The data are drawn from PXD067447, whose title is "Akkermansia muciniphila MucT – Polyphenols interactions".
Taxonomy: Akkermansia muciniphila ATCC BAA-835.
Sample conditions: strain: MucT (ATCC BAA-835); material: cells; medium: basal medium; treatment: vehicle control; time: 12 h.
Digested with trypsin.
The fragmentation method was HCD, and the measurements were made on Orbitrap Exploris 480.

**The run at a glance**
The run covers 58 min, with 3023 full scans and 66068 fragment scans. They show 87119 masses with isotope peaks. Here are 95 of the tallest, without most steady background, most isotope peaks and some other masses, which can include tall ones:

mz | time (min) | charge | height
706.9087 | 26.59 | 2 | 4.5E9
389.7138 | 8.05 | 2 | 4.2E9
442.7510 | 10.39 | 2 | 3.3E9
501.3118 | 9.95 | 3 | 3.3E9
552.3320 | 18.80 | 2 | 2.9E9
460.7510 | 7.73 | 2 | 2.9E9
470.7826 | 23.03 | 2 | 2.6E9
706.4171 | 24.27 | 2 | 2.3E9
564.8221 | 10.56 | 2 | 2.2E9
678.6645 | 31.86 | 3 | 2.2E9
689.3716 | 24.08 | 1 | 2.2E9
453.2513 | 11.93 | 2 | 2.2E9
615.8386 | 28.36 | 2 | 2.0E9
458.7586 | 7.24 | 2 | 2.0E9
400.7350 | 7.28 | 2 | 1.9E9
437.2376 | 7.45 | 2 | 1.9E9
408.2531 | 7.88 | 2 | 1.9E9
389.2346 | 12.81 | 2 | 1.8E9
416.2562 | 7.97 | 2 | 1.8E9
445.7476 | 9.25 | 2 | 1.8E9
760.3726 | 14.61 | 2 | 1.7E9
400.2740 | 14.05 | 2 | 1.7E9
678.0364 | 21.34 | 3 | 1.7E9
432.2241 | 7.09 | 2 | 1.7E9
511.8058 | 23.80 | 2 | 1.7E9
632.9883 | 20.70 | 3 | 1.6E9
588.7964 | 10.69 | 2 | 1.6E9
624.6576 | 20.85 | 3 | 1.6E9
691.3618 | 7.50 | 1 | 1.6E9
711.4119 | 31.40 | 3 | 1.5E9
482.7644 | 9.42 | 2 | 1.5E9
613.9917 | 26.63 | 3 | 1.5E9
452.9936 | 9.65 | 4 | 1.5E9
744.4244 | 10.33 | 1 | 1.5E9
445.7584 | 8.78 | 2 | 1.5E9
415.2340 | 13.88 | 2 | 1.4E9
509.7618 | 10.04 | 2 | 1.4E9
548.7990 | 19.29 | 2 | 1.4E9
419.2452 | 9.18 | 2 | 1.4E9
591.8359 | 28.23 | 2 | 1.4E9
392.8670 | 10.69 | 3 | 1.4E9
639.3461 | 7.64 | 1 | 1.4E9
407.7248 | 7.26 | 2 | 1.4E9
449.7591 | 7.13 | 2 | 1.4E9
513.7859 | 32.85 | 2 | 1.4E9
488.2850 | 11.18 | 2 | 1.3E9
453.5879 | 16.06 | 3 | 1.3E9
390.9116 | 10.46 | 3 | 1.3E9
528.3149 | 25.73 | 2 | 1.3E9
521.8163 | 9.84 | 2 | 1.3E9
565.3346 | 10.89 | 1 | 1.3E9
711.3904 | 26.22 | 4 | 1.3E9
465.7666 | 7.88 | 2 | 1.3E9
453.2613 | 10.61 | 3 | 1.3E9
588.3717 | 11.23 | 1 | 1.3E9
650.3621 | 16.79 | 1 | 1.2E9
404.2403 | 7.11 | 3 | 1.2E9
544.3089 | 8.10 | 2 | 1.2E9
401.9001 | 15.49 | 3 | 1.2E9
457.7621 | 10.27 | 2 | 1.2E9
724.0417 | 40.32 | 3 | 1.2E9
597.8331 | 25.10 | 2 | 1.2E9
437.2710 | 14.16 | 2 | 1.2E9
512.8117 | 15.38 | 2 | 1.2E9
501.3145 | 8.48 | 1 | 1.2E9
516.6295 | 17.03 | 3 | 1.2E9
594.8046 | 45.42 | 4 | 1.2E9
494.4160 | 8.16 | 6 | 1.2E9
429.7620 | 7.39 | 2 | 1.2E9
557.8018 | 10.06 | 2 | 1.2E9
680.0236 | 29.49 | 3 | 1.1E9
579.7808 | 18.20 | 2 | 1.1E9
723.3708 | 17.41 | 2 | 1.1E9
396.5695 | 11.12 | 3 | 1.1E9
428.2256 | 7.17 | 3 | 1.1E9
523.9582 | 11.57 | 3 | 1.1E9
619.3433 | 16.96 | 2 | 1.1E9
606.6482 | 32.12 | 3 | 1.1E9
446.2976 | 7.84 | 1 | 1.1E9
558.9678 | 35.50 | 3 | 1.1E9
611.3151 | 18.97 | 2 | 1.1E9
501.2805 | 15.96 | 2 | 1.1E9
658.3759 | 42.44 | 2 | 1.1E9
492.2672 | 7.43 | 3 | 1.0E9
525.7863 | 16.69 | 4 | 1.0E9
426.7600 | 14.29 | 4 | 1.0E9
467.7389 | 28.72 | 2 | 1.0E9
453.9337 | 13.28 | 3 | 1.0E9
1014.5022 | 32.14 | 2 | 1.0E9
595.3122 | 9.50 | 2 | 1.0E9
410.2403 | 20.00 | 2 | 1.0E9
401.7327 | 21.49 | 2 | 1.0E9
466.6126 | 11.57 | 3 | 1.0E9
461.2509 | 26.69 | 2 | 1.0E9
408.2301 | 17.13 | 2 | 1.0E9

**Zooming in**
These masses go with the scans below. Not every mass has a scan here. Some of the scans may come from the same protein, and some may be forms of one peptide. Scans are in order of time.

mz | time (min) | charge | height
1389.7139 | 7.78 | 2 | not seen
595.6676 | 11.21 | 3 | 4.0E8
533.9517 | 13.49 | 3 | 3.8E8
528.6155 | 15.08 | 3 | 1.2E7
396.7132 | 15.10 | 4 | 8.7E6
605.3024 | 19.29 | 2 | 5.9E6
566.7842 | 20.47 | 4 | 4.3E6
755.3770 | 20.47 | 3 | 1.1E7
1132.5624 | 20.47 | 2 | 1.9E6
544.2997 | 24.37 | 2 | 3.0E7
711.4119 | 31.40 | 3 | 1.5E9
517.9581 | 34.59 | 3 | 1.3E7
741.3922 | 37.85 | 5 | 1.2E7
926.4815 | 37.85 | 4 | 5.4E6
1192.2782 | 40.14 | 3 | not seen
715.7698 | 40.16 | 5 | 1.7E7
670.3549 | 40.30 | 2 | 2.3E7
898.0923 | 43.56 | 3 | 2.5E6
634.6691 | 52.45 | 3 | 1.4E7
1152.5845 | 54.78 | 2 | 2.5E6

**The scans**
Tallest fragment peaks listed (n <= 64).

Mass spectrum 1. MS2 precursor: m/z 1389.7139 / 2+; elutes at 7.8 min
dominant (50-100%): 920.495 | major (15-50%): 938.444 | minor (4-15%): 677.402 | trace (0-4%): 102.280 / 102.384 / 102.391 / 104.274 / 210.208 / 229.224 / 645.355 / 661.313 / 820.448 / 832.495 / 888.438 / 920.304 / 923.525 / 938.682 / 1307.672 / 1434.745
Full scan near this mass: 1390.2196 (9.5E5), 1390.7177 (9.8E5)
First choice: not identified

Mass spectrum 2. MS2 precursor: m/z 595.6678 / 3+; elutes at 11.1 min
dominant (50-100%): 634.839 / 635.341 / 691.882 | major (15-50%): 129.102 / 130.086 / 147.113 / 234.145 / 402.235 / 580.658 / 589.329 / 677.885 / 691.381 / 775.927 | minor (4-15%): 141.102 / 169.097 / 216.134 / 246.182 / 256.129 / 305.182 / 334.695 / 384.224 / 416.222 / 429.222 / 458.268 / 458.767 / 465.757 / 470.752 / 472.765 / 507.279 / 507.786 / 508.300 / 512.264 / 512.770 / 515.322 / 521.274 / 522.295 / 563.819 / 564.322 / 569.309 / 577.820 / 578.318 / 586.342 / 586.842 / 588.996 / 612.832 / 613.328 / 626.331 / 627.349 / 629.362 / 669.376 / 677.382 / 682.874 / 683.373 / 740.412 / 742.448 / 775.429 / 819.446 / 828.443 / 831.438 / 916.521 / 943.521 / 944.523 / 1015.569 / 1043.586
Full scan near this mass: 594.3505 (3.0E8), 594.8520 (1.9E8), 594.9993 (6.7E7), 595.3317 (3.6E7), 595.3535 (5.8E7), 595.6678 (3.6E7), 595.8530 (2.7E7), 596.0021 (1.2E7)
First choice: unidentified

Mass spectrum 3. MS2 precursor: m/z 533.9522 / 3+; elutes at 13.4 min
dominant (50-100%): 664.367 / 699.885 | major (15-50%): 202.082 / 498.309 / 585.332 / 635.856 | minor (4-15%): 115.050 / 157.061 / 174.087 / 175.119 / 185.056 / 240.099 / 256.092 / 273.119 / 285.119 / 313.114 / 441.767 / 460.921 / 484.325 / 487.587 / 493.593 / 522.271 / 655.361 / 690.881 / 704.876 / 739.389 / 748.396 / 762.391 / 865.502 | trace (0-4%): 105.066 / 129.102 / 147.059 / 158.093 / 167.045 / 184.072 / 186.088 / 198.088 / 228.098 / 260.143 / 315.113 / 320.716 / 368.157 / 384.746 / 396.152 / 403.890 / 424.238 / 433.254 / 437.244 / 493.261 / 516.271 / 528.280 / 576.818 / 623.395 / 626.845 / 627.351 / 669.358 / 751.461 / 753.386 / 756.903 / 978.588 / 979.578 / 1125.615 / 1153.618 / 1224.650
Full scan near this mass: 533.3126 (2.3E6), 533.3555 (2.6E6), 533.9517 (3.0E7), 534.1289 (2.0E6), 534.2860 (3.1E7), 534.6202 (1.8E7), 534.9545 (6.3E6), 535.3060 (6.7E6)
First choice: unknown

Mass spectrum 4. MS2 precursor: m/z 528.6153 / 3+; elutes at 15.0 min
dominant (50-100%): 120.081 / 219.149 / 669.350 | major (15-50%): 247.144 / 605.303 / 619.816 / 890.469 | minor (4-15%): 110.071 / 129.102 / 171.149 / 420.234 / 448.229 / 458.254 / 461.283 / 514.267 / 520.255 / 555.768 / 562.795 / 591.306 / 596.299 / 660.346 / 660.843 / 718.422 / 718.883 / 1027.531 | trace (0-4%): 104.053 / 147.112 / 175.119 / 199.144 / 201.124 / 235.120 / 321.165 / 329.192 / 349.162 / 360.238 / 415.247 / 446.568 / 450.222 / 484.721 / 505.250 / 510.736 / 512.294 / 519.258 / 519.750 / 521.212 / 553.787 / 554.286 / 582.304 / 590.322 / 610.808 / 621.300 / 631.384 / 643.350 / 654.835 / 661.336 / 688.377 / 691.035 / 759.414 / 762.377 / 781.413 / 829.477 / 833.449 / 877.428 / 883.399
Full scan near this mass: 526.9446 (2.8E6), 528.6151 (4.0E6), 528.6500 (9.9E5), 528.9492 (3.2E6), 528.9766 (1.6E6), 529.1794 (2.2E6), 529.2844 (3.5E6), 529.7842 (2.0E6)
First choice: FVVGGPHGDSGLTGRK (0.99)
From: S-adenosylmethionine synthase (metK, B2UR09)
Assigned peaks: 147.112 -> y1; 360.238 -> y3; 461.283 -> y4; 631.384 -> y6; 718.422 -> y7; 833.449 -> y8; 890.469 -> y9; 1027.531 -> y10; 514.267 -> y10^2; 562.795 -> y11^2; 591.306 -> y12^2; 619.816 -> y13^2; 669.350 -> y14^2; 446.568 -> y14^3; 718.883 -> y15^2; 247.144 -> b2; 129.102 -> y1-18; 553.787 -> y11-18^2; 554.286 -> y11-17^2; 582.304 -> y12-18^2; 610.808 -> y13-18^2; 660.346 -> y14-18^2; 660.843 -> y14-17^2; 219.149 -> a2; 171.149 -> internal VV-28; 199.144 -> internal VV; 235.120 -> internal PH; 349.162 -> internal GGPH; 110.071 -> imm. H; 120.081 -> imm. F

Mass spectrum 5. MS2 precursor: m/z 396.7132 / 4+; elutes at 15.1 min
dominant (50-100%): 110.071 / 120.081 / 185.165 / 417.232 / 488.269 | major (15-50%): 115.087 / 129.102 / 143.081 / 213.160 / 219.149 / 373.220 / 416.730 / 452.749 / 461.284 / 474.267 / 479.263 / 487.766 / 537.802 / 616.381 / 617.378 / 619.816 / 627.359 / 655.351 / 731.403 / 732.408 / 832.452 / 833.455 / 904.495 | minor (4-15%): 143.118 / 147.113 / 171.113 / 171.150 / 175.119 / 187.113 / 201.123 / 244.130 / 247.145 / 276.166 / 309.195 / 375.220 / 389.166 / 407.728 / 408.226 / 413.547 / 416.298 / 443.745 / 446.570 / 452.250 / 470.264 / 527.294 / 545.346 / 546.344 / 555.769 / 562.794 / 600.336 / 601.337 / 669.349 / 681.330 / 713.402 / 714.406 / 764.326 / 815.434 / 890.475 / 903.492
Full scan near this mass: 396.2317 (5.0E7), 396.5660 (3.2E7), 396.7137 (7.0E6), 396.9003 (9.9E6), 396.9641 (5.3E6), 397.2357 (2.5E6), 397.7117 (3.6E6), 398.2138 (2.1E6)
Same neutral mass as scan 4, at another charge and at about the same time. Recurring here: that scan's y1, y4, y8, y9, y11^2, y13^2, y14^2 and y14^3.
First choice: FVVGGPHGDSGLTGRK (0.90)
From: S-adenosylmethionine synthase (metK, B2UR09)
Assigned peaks: 147.113 -> y1; 461.284 -> y4; 833.455 -> y8; 417.232 -> y8^2; 890.475 -> y9; 562.794 -> y11^2; 619.816 -> y13^2; 413.547 -> y13^3; 669.349 -> y14^2; 446.570 -> y14^3; 247.145 -> b2; 129.102 -> y1-18; 815.434 -> y8-18; 408.226 -> y8-18^2; 219.149 -> a2; 110.071 -> imm. H; 120.081 -> imm. F
Probably co-isolated: LVAATDAERLK, 3+, precursor 396.23. Ions: 213.160 -> b2; 416.298 -> y3; 616.381 -> y5; 731.403 -> y6; 832.452 -> y7; 903.492 -> y8

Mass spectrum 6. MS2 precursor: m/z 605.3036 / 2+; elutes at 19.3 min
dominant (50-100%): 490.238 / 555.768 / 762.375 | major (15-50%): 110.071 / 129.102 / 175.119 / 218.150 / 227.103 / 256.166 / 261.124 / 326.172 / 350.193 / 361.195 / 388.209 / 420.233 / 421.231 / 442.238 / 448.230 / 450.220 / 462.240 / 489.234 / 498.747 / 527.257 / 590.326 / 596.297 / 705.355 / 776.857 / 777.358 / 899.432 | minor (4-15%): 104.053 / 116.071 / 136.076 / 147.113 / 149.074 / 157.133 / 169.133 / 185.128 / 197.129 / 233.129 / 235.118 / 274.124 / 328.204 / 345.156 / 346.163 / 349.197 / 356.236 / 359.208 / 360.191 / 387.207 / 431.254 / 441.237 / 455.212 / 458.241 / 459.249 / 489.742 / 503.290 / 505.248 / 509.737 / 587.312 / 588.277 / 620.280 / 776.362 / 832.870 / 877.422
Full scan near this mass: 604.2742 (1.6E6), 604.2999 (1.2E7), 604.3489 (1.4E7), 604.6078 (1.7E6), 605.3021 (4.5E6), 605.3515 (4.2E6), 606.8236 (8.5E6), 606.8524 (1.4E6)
First choice: VGGPHGDSGLTGR (0.99)
From: S-adenosylmethionine synthase (metK, B2UR09)
Assigned peaks: 175.119 -> y1; 503.290 -> y5; 590.326 -> y6; 705.355 -> y7; 762.375 -> y8; 899.432 -> y9; 450.220 -> y9^2; 498.747 -> y10^2; 527.257 -> y11^2; 555.768 -> y12^2; 448.230 -> b5; 505.248 -> b6; 620.280 -> b7; 877.422 -> b10; 489.742 -> b11^2; 490.238 -> y10-17^2; 345.156 -> b8-18^2; 129.102 -> a2; 420.233 -> a5; 596.297 -> prec-18^2; 235.118 -> internal PH; 110.071 -> imm. H

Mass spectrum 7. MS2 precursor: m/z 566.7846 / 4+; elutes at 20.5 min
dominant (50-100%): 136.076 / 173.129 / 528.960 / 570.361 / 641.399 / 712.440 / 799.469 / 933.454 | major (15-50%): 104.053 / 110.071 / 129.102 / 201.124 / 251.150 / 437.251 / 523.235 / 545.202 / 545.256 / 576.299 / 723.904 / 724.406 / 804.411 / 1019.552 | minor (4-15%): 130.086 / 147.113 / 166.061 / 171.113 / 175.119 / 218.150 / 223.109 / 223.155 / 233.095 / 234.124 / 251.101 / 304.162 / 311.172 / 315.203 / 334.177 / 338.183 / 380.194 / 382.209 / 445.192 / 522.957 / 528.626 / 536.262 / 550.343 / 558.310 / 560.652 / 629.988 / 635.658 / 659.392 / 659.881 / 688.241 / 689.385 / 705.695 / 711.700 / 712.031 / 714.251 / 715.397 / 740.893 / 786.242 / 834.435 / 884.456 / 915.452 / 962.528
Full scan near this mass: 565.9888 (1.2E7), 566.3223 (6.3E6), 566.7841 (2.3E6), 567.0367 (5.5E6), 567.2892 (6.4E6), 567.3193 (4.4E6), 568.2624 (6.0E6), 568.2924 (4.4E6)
First choice: MEVHTWKERTEEGTLVYR (0.90)
From: Uncharacterized protein (Amuc_0570, B2UPD0)
Assigned peaks: 175.119 -> y1; 338.183 -> y2; 437.251 -> y3; 740.893 -> y12^2; 884.456 -> y14^2; 635.658 -> y15^3; 711.700 -> y17^3; 233.095 -> a2; 104.053 -> imm. M; 110.071 -> imm. H; 136.076 -> imm. Y; 712.031 -> y17^3 13C
Probably co-isolated: LGYSAAPAAIAK, 2+, precursor 566.82. Ions: 147.113 -> y1; 171.113 -> b2; 218.150 -> y2; 334.177 -> b3; 570.361 -> y6; 641.399 -> y7; 712.440 -> y8; 799.469 -> y9; 962.528 -> y10; 1019.552 -> y11

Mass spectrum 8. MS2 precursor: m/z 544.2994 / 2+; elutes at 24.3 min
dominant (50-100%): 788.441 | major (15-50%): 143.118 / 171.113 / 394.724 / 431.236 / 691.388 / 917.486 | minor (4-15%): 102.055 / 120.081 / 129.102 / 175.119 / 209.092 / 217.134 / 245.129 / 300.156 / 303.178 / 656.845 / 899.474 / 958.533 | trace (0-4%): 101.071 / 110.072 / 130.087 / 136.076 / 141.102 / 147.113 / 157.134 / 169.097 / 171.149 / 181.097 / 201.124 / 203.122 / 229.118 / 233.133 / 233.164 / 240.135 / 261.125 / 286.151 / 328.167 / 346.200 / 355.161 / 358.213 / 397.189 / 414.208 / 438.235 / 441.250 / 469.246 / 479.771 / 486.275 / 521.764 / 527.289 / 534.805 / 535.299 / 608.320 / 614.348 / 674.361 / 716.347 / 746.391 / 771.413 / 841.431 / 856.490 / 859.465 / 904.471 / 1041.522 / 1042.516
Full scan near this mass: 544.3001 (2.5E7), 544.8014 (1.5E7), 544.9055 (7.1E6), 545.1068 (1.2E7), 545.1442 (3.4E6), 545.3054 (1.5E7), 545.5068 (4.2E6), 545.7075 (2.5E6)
First choice: AVEPFLQQR (0.99)
From: DNA polymerase III delta' subunit (Amuc_0612, B2UPH2)
Assigned peaks: 175.119 -> y1; 303.178 -> y2; 431.236 -> y3; 691.388 -> y5; 346.200 -> y5^2; 788.441 -> y6; 394.724 -> y6^2; 917.486 -> y7; 171.113 -> b2; 300.156 -> b3; 286.151 -> y2-17; 414.208 -> y3-17; 527.289 -> y4-17; 674.361 -> y5-17; 771.413 -> y6-17; 899.474 -> y7-18; 143.118 -> a2; 201.124 -> internal VE-28; 217.134 -> internal PF-28; 229.118 -> internal VE; 245.129 -> internal PF; 358.213 -> internal PFL; 486.275 -> internal PFLQ; 101.071 -> imm. Q; 102.055 -> imm. E; 120.081 -> imm. F

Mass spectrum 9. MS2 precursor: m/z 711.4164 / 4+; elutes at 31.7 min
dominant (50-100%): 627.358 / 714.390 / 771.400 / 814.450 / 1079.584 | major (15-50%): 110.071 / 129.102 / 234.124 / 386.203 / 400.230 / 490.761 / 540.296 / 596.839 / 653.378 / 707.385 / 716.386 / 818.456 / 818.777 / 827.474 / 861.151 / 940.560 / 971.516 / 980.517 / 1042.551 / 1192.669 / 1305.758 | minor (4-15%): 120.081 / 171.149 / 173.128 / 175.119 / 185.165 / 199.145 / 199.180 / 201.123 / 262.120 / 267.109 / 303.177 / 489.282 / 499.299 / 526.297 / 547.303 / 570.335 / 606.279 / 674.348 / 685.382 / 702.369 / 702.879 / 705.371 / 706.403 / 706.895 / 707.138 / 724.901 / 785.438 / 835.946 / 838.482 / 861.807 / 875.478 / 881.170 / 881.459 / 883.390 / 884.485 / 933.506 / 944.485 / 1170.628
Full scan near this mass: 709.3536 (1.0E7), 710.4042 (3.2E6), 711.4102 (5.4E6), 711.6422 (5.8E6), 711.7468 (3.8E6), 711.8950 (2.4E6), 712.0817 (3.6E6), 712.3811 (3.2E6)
First choice: no peptide assigned

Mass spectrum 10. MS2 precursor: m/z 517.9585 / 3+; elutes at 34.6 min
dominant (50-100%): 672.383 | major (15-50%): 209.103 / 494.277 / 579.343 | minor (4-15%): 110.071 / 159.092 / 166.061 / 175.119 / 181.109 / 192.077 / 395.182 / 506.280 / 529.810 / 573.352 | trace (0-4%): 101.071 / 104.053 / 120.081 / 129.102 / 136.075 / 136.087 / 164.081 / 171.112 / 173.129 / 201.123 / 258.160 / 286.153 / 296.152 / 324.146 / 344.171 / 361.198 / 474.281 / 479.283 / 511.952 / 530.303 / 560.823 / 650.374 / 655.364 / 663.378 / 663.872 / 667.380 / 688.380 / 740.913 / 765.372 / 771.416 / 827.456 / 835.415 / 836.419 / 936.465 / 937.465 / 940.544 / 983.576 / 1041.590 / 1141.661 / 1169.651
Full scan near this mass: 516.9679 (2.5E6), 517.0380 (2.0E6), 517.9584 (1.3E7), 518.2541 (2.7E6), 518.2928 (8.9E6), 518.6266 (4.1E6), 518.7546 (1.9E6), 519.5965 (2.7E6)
First choice: AHWVTLRDVLWR (0.99)
From: Uncharacterized protein (Amuc_0570, B2UPD0)
Assigned peaks: 175.119 -> y1; 361.198 -> y2; 474.281 -> y3; 573.352 -> y4; 688.380 -> y5; 479.283 -> y7^2; 529.810 -> y8^2; 579.343 -> y9^2; 672.383 -> y10^2; 740.913 -> y11^2; 494.277 -> y11^3; 209.103 -> b2; 395.182 -> b3; 344.171 -> y2-17; 827.456 -> y6-17; 940.544 -> y7-17; 1041.590 -> y8-17; 663.378 -> y10-18^2; 663.872 -> y10-17^2; 181.109 -> a2; 511.952 -> prec-18^3; 173.129 -> internal VT-28; 201.123 -> internal VT; 258.160 -> internal WV-28; 286.153 -> internal WV; 296.152 -> internal HW-28; 324.146 -> internal HW; 110.071 -> imm. H; 159.092 -> imm. W

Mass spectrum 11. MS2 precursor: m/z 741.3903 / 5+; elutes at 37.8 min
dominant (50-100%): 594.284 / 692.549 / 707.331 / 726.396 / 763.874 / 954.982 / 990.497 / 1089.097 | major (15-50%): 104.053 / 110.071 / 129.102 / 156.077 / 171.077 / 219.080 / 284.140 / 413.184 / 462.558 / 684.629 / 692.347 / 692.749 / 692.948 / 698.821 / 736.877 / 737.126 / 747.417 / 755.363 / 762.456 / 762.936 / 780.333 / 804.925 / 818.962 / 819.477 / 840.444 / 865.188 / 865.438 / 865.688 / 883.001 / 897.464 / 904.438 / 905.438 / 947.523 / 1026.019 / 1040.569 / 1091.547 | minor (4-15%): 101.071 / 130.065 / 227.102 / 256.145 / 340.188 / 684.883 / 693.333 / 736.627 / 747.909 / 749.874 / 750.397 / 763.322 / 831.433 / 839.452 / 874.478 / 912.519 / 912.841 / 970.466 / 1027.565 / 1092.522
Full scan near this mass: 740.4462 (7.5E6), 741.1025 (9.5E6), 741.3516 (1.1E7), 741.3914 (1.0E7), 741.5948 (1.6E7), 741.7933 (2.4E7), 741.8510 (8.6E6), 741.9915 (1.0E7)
First choice: KTTHYGHFTNPELPWEQLDETRLASLKQLLH (0.90)
From: S-adenosylmethionine synthase (metK, B2UR09)
Assigned peaks: 156.077 -> y1; 883.001 -> y15^2; 947.523 -> y16^2; 1040.569 -> y17^2; 1089.097 -> y18^2; 726.396 -> y18^3; 839.452 -> y21^3; 594.284 -> b10^2; 707.331 -> b12^2; 763.874 -> b13^2; 905.438 -> b15^2; 698.821 -> b12-17^2; 755.363 -> b13-17^2; 340.188 -> internal PEL; 413.184 -> internal PWE; 101.071 -> imm. Q; 110.071 -> imm. H

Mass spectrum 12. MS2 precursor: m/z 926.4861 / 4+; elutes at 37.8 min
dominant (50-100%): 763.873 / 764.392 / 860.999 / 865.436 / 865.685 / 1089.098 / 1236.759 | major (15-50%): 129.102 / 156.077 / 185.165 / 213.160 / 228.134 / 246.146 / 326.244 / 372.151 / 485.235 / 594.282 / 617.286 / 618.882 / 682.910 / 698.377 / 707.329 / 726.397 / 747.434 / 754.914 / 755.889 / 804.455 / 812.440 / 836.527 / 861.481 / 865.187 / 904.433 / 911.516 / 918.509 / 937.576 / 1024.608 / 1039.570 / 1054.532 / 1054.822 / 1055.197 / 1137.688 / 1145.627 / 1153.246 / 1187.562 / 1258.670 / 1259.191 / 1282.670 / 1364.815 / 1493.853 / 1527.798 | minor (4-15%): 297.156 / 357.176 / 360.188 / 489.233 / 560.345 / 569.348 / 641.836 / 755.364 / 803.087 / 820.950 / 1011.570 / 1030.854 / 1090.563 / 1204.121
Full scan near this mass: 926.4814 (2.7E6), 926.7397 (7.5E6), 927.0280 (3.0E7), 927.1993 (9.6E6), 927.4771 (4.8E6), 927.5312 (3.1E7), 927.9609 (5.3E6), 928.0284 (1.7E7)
Same neutral mass as scan 11, at another charge and at about the same time. Recurring here: scan 11's b10^2, b12^2, b13^2, y1, y18^2 and y18^3.
First choice: KTTHYGHFTNPELPWEQLDETRLASLKQLLH (0.60)
From: S-adenosylmethionine synthase (metK, B2UR09), if the peptide is right
Assigned peaks: 156.077 -> y1; 1089.098 -> y18^2; 726.397 -> y18^3; 1145.627 -> y19^2; 1258.670 -> y21^2; 1187.562 -> b10; 594.282 -> b10^2; 707.329 -> b12^2; 763.873 -> b13^2; 1527.798 -> y26-18^2; 755.364 -> b13-17^2; 357.176 -> internal QLD
Probably co-isolated: LVLPDKAVTSLVQENIN, 2+, precursor 927.03. Ions: 213.160 -> b2; 246.146 -> y2; 326.244 -> b3; 360.188 -> y3; 489.233 -> y4; 617.286 -> y5; 836.527 -> b8; 937.576 -> b9; 1024.608 -> b10; 1137.688 -> b11; 1236.759 -> b12; 1364.815 -> b13; 1493.853 -> b14

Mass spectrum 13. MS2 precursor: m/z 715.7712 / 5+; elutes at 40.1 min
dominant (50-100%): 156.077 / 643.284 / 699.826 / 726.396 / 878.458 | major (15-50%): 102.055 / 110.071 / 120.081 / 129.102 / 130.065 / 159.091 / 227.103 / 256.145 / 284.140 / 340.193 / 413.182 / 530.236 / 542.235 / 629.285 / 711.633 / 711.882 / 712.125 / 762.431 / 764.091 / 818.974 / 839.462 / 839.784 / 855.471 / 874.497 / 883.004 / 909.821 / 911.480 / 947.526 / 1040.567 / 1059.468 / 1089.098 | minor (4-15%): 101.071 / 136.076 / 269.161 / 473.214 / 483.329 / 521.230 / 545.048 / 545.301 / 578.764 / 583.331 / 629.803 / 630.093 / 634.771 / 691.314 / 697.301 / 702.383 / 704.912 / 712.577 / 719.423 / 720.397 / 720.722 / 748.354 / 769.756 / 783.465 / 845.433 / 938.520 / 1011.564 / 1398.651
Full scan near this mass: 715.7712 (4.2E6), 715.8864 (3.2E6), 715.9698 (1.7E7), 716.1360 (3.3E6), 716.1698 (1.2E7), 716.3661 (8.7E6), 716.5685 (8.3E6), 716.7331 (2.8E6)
Against scan 11, this peptide measures about 128.10 Da lighter. Shared peaks include scan 11's y1, y15^2, y16^2, y17^2, y18^2, y18^3 and y21^3. Moved by the same mass, divided by the ion's charge: scan 11's b10^2 to 530.236 (b9^2 here), b12^2 to 643.284 (b11^2 here), b13^2 to 699.826 (b12^2 here).
First choice: TTHYGHFTNPELPWEQLDETRLASLKQLLH (0.90)
From: S-adenosylmethionine synthase (metK, B2UR09)
Assigned peaks: 156.077 -> y1; 269.161 -> y2; 704.912 -> y12^2; 762.431 -> y13^2; 818.974 -> y14^2; 883.004 -> y15^2; 947.526 -> y16^2; 1040.567 -> y17^2; 1089.098 -> y18^2; 726.396 -> y18^3; 764.091 -> y19^3; 839.462 -> y21^3; 697.301 -> b6; 473.214 -> b8^2; 1059.468 -> b9; 530.236 -> b9^2; 578.764 -> b10^2; 643.284 -> b11^2; 1398.651 -> b12; 699.826 -> b12^2; 748.354 -> b13^2; 874.497 -> y15-17^2; 938.520 -> y16-18^2; 542.235 -> b5-18; 521.230 -> b9-18^2; 634.771 -> b11-17^2; 691.314 -> b12-17^2; 227.103 -> internal PE; 256.145 -> internal PW-28; 284.140 -> internal PW; 413.182 -> internal PWE; 483.329 -> internal LKQL; 101.071 -> imm. Q; 102.055 -> imm. E; 110.071 -> imm. H; 120.081 -> imm. F; 136.076 -> imm. Y; 159.091 -> imm. W

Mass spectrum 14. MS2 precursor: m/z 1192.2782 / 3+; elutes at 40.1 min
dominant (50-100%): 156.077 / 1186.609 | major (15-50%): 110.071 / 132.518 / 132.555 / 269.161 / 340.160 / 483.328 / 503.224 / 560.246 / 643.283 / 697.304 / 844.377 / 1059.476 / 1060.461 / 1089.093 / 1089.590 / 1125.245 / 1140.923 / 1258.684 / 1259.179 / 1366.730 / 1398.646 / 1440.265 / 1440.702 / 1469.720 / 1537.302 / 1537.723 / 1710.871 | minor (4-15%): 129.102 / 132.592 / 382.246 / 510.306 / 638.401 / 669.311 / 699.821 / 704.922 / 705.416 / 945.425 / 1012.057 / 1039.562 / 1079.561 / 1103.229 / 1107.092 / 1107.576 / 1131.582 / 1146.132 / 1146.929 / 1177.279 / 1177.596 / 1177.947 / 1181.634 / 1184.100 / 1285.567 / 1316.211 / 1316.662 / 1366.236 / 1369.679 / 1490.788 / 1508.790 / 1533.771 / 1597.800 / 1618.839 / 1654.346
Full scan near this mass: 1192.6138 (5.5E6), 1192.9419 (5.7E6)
Same neutral mass as scan 13, in a different charge state and at about the same time. Recurring here: scan 13's b9, b11^2, b12, b12^2, y1, y2, y12^2 and y18^2.
First choice: TTHYGHFTNPELPWEQLDETRLASLKQLLH (0.99)
From: S-adenosylmethionine synthase (metK, B2UR09)
Assigned peaks: 156.077 -> y1; 269.161 -> y2; 382.246 -> y3; 510.306 -> y4; 638.401 -> y5; 704.922 -> y12^2; 1089.093 -> y18^2; 1258.684 -> y21^2; 1366.236 -> y23^2; 340.160 -> b3; 503.224 -> b4; 560.246 -> b5; 697.304 -> b6; 844.377 -> b7; 945.425 -> b8; 1059.476 -> b9; 1285.567 -> b11; 643.283 -> b11^2; 1398.646 -> b12; 699.821 -> b12^2; 669.311 -> a6; 1186.609 -> prec-17^3; 483.328 -> internal LKQL; 110.071 -> imm. H; 1089.590 -> y18^2 13C; 1259.179 -> y21^2 13C

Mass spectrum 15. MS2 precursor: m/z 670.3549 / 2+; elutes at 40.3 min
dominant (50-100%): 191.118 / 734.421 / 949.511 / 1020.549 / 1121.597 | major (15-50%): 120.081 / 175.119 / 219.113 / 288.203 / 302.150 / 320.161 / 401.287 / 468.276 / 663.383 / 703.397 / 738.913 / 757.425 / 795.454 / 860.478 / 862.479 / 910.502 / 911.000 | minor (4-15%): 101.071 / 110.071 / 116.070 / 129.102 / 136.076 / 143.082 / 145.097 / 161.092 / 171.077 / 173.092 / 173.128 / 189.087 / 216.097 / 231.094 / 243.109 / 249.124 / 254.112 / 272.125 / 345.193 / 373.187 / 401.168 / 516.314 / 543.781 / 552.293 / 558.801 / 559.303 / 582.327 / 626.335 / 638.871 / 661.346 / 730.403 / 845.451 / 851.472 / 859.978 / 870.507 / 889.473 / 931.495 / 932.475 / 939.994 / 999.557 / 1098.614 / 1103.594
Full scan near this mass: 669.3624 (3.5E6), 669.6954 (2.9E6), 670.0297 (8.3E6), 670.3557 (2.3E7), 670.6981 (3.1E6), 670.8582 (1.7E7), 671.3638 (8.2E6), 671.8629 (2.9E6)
First choice: AFTASQAFDLLR (0.99)
From: DNA polymerase III delta' subunit (Amuc_0612, B2UPH2)
Assigned peaks: 175.119 -> y1; 288.203 -> y2; 401.287 -> y3; 516.314 -> y4; 663.383 -> y5; 734.421 -> y6; 862.479 -> y7; 949.511 -> y8; 1020.549 -> y9; 1121.597 -> y10; 219.113 -> b2; 320.161 -> b3; 845.451 -> y7-17; 931.495 -> y8-18; 1103.594 -> y10-18; 552.293 -> y10-18^2; 302.150 -> b3-18; 373.187 -> b4-18; 191.118 -> a2; 661.346 -> prec-18^2; 145.097 -> internal TA-28; 173.092 -> internal TA; 216.097 -> internal SQ; 249.124 -> internal FT; 101.071 -> imm. Q; 120.081 -> imm. F

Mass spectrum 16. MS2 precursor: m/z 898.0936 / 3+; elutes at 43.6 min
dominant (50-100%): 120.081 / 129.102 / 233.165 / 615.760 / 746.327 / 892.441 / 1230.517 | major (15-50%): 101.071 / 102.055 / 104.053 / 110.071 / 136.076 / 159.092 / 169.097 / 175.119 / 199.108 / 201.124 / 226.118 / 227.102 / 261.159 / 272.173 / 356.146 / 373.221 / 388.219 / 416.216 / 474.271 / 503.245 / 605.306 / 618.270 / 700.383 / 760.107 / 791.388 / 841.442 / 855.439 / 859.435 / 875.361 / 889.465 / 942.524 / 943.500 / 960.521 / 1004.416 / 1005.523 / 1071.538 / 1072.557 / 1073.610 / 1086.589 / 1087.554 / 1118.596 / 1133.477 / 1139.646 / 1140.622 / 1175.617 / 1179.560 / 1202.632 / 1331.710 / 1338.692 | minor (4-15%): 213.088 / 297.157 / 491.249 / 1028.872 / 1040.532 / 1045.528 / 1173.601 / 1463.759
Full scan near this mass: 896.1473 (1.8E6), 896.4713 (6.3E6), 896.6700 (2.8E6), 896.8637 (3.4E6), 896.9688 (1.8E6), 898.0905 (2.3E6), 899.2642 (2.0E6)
First choice: FIETIDKLLEEMPEEEGADSPDGK (0.99)
From: Uncharacterized protein (Amuc_0570, B2UPD0)
Assigned peaks: 416.216 -> y4; 503.245 -> y5; 618.270 -> y6; 746.327 -> y8; 875.361 -> y9; 1004.416 -> y10; 1133.477 -> y11; 1230.517 -> y12; 615.760 -> y12^2; 261.159 -> b2; 491.249 -> b4; 960.521 -> b8; 1073.610 -> b9; 1331.710 -> b11; 129.102 -> y1-18; 942.524 -> b8-18; 943.500 -> b8-17; 233.165 -> a2; 199.108 -> internal PE-28; 213.088 -> internal PD; 227.102 -> internal PE; 356.146 -> internal PEE; 102.055 -> imm. E; 104.053 -> imm. M; 120.081 -> imm. F

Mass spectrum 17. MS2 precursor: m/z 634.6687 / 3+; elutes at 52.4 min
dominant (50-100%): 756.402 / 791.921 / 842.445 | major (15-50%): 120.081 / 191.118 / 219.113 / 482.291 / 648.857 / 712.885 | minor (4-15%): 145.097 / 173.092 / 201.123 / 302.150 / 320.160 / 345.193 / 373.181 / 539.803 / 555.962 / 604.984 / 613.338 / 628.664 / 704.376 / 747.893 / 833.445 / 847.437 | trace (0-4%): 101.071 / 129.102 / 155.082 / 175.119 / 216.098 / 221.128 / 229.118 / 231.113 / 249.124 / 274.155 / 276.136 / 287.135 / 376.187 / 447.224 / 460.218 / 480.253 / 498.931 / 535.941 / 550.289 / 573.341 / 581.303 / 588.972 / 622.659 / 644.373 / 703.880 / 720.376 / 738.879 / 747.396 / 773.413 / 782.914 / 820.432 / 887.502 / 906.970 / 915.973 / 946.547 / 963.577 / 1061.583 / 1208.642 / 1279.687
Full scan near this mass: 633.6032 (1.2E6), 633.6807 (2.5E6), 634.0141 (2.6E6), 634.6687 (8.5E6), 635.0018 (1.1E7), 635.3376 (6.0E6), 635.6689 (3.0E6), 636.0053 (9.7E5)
Compared with scan 15, the neutral mass is about 562.29 Da heavier. Recurring here: scan 15's b2, b3 and y1. Moved by the same mass: scan 15's y3 to 963.577 (y8 here).
First choice: AFTASQAFDLLRTAFSR (0.99)
From: DNA polymerase III delta' subunit (Amuc_0612, B2UPH2)
Assigned peaks: 175.119 -> y1; 480.253 -> y4; 581.303 -> y5; 963.577 -> y8; 482.291 -> y8^2; 539.803 -> y9^2; 613.338 -> y10^2; 648.857 -> y11^2; 712.885 -> y12^2; 756.402 -> y13^2; 791.921 -> y14^2; 842.445 -> y15^2; 915.973 -> y16^2; 219.113 -> b2; 320.160 -> b3; 747.396 -> b14^2; 720.376 -> y6-17; 946.547 -> y8-17; 1061.583 -> y9-17; 1208.642 -> y10-17; 1279.687 -> y11-17; 703.880 -> y12-18^2; 704.376 -> y12-17^2; 747.893 -> y13-17^2; 782.914 -> y14-18^2; 833.445 -> y15-18^2; 906.970 -> y16-18^2; 302.150 -> b3-18; 460.218 -> b5-18; 738.879 -> b14-17^2; 191.118 -> a2; 628.664 -> prec-18^3; 145.097 -> internal TA-28; 155.082 -> internal TA-18; 173.092 -> internal TA; 216.098 -> internal SQ; 221.128 -> internal FT-28; 231.113 -> internal FT-18; 249.124 -> internal FT; 287.135 -> internal ASQ; 101.071 -> imm. Q; 120.081 -> imm. F
Probably co-isolated: DLFALNPELLEASITPR, 3+, precursor 633.68. Ions: 229.118 -> b2; 376.187 -> b3; 447.224 -> b4; 644.373 -> y6; 773.413 -> y7

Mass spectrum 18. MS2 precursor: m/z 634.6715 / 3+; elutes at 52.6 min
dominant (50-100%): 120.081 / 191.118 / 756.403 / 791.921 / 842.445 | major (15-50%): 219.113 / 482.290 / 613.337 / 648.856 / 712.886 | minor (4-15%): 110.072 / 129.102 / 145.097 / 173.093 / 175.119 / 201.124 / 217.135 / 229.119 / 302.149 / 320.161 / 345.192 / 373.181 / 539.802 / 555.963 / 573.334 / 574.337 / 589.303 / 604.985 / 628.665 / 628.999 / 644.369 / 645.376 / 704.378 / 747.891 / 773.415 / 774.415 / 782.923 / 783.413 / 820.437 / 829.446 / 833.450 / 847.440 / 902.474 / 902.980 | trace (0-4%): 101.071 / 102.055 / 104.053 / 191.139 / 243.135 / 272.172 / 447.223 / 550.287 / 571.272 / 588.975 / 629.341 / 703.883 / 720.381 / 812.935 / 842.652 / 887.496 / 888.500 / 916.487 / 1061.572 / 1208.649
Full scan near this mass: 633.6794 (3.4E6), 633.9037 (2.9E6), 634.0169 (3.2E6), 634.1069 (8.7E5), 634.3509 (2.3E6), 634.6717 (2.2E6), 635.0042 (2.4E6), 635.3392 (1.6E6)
The same precursor as scan 17 and at about the same time. Recurring here: scan 17's y8^2, y9^2, y10^2, y11^2, y12^2, y13^2, y14^2 and y15^2.
First choice: AFTASQAFDLLRTAFSR (0.99)
From: DNA polymerase III delta' subunit (Amuc_0612, B2UPH2)
Assigned peaks: 175.119 -> y1; 482.290 -> y8^2; 539.802 -> y9^2; 613.337 -> y10^2; 648.856 -> y11^2; 712.886 -> y12^2; 756.403 -> y13^2; 791.921 -> y14^2; 842.445 -> y15^2; 219.113 -> b2; 320.161 -> b3; 720.381 -> y6-17; 1061.572 -> y9-17; 1208.649 -> y10-17; 703.883 -> y12-18^2; 704.378 -> y12-17^2; 747.891 -> y13-17^2; 782.923 -> y14-18^2; 783.413 -> y14-17^2; 302.149 -> b3-18; 191.118 -> a2; 628.665 -> prec-18^3; 145.097 -> internal TA-28; 173.093 -> internal TA; 101.071 -> imm. Q; 120.081 -> imm. F; 628.999 -> prec-18^3 13C
Probably co-isolated: DLFALNPELLEASITPR, 3+, precursor 633.68. Ions: 229.119 -> b2; 272.172 -> y2; 447.223 -> b4; 573.334 -> y5; 644.369 -> y6; 773.415 -> y7

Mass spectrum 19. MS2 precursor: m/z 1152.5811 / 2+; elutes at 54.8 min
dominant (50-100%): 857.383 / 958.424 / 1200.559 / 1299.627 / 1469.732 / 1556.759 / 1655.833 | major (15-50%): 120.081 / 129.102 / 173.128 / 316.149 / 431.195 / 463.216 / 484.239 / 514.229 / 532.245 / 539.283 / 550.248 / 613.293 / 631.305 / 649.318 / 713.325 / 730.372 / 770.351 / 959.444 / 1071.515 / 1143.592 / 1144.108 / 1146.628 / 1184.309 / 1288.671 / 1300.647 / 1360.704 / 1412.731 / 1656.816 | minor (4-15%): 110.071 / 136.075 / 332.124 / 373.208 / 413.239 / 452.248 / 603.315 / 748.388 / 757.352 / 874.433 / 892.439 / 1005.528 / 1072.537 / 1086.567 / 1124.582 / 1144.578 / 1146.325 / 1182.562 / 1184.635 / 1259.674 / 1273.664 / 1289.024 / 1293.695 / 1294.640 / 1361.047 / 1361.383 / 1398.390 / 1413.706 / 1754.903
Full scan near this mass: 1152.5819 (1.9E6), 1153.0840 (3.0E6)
First choice: unidentified

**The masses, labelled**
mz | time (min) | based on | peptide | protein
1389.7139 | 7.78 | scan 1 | unlabelled | -
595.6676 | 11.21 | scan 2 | unlabelled | -
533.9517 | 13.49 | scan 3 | unlabelled | -
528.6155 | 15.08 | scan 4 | FVVGGPHGDSGLTGRK | metK
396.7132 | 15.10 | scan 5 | FVVGGPHGDSGLTGRK | metK
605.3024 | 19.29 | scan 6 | VGGPHGDSGLTGR | metK
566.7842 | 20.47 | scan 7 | MEVHTWKERTEEGTLVYR | Uncharacterized protein (B2UPD0)
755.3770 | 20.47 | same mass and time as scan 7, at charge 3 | MEVHTWKERTEEGTLVYR | Uncharacterized protein (B2UPD0)
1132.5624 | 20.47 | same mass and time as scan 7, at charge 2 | MEVHTWKERTEEGTLVYR | Uncharacterized protein (B2UPD0)
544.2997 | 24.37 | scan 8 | AVEPFLQQR | DNA polymerase III delta' subunit (B2UPH2)
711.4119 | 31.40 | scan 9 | unlabelled | -
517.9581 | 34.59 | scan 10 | AHWVTLRDVLWR | Uncharacterized protein (B2UPD0)
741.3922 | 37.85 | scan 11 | KTTHYGHFTNPELPWEQLDETRLASLKQLLH | metK
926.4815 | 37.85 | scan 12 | KTTHYGHFTNPELPWEQLDETRLASLKQLLH (uncertain) | metK, if the peptide is right
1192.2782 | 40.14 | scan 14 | TTHYGHFTNPELPWEQLDETRLASLKQLLH | metK
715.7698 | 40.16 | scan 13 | TTHYGHFTNPELPWEQLDETRLASLKQLLH | metK
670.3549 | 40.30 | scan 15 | AFTASQAFDLLR | DNA polymerase III delta' subunit (B2UPH2)
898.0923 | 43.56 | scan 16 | FIETIDKLLEEMPEEEGADSPDGK | Uncharacterized protein (B2UPD0)
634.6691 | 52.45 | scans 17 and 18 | AFTASQAFDLLRTAFSR | DNA polymerase III delta' subunit (B2UPH2)
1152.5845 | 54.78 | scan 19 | unlabelled | -

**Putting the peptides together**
- Scans 4, 5, 6, 11, 13 and 14: 4 peptides of S-adenosylmethionine synthase (metK, B2UR09). These scans cover residues 241-256 and 364-394 of its 394 residues. Scan 12 may belong here too.
- Scans 7, 10 and 16: 3 peptides of Uncharacterized protein (Amuc_0570, B2UPD0). These scans cover residues 1-18, 52-63 and 74-97 of its 100 residues.
- Scans 8, 15, 17 and 18: 3 peptides of DNA polymerase III delta' subunit (Amuc_0612, B2UPH2). These scans cover residues 2-18 and 81-89 of its 322 residues.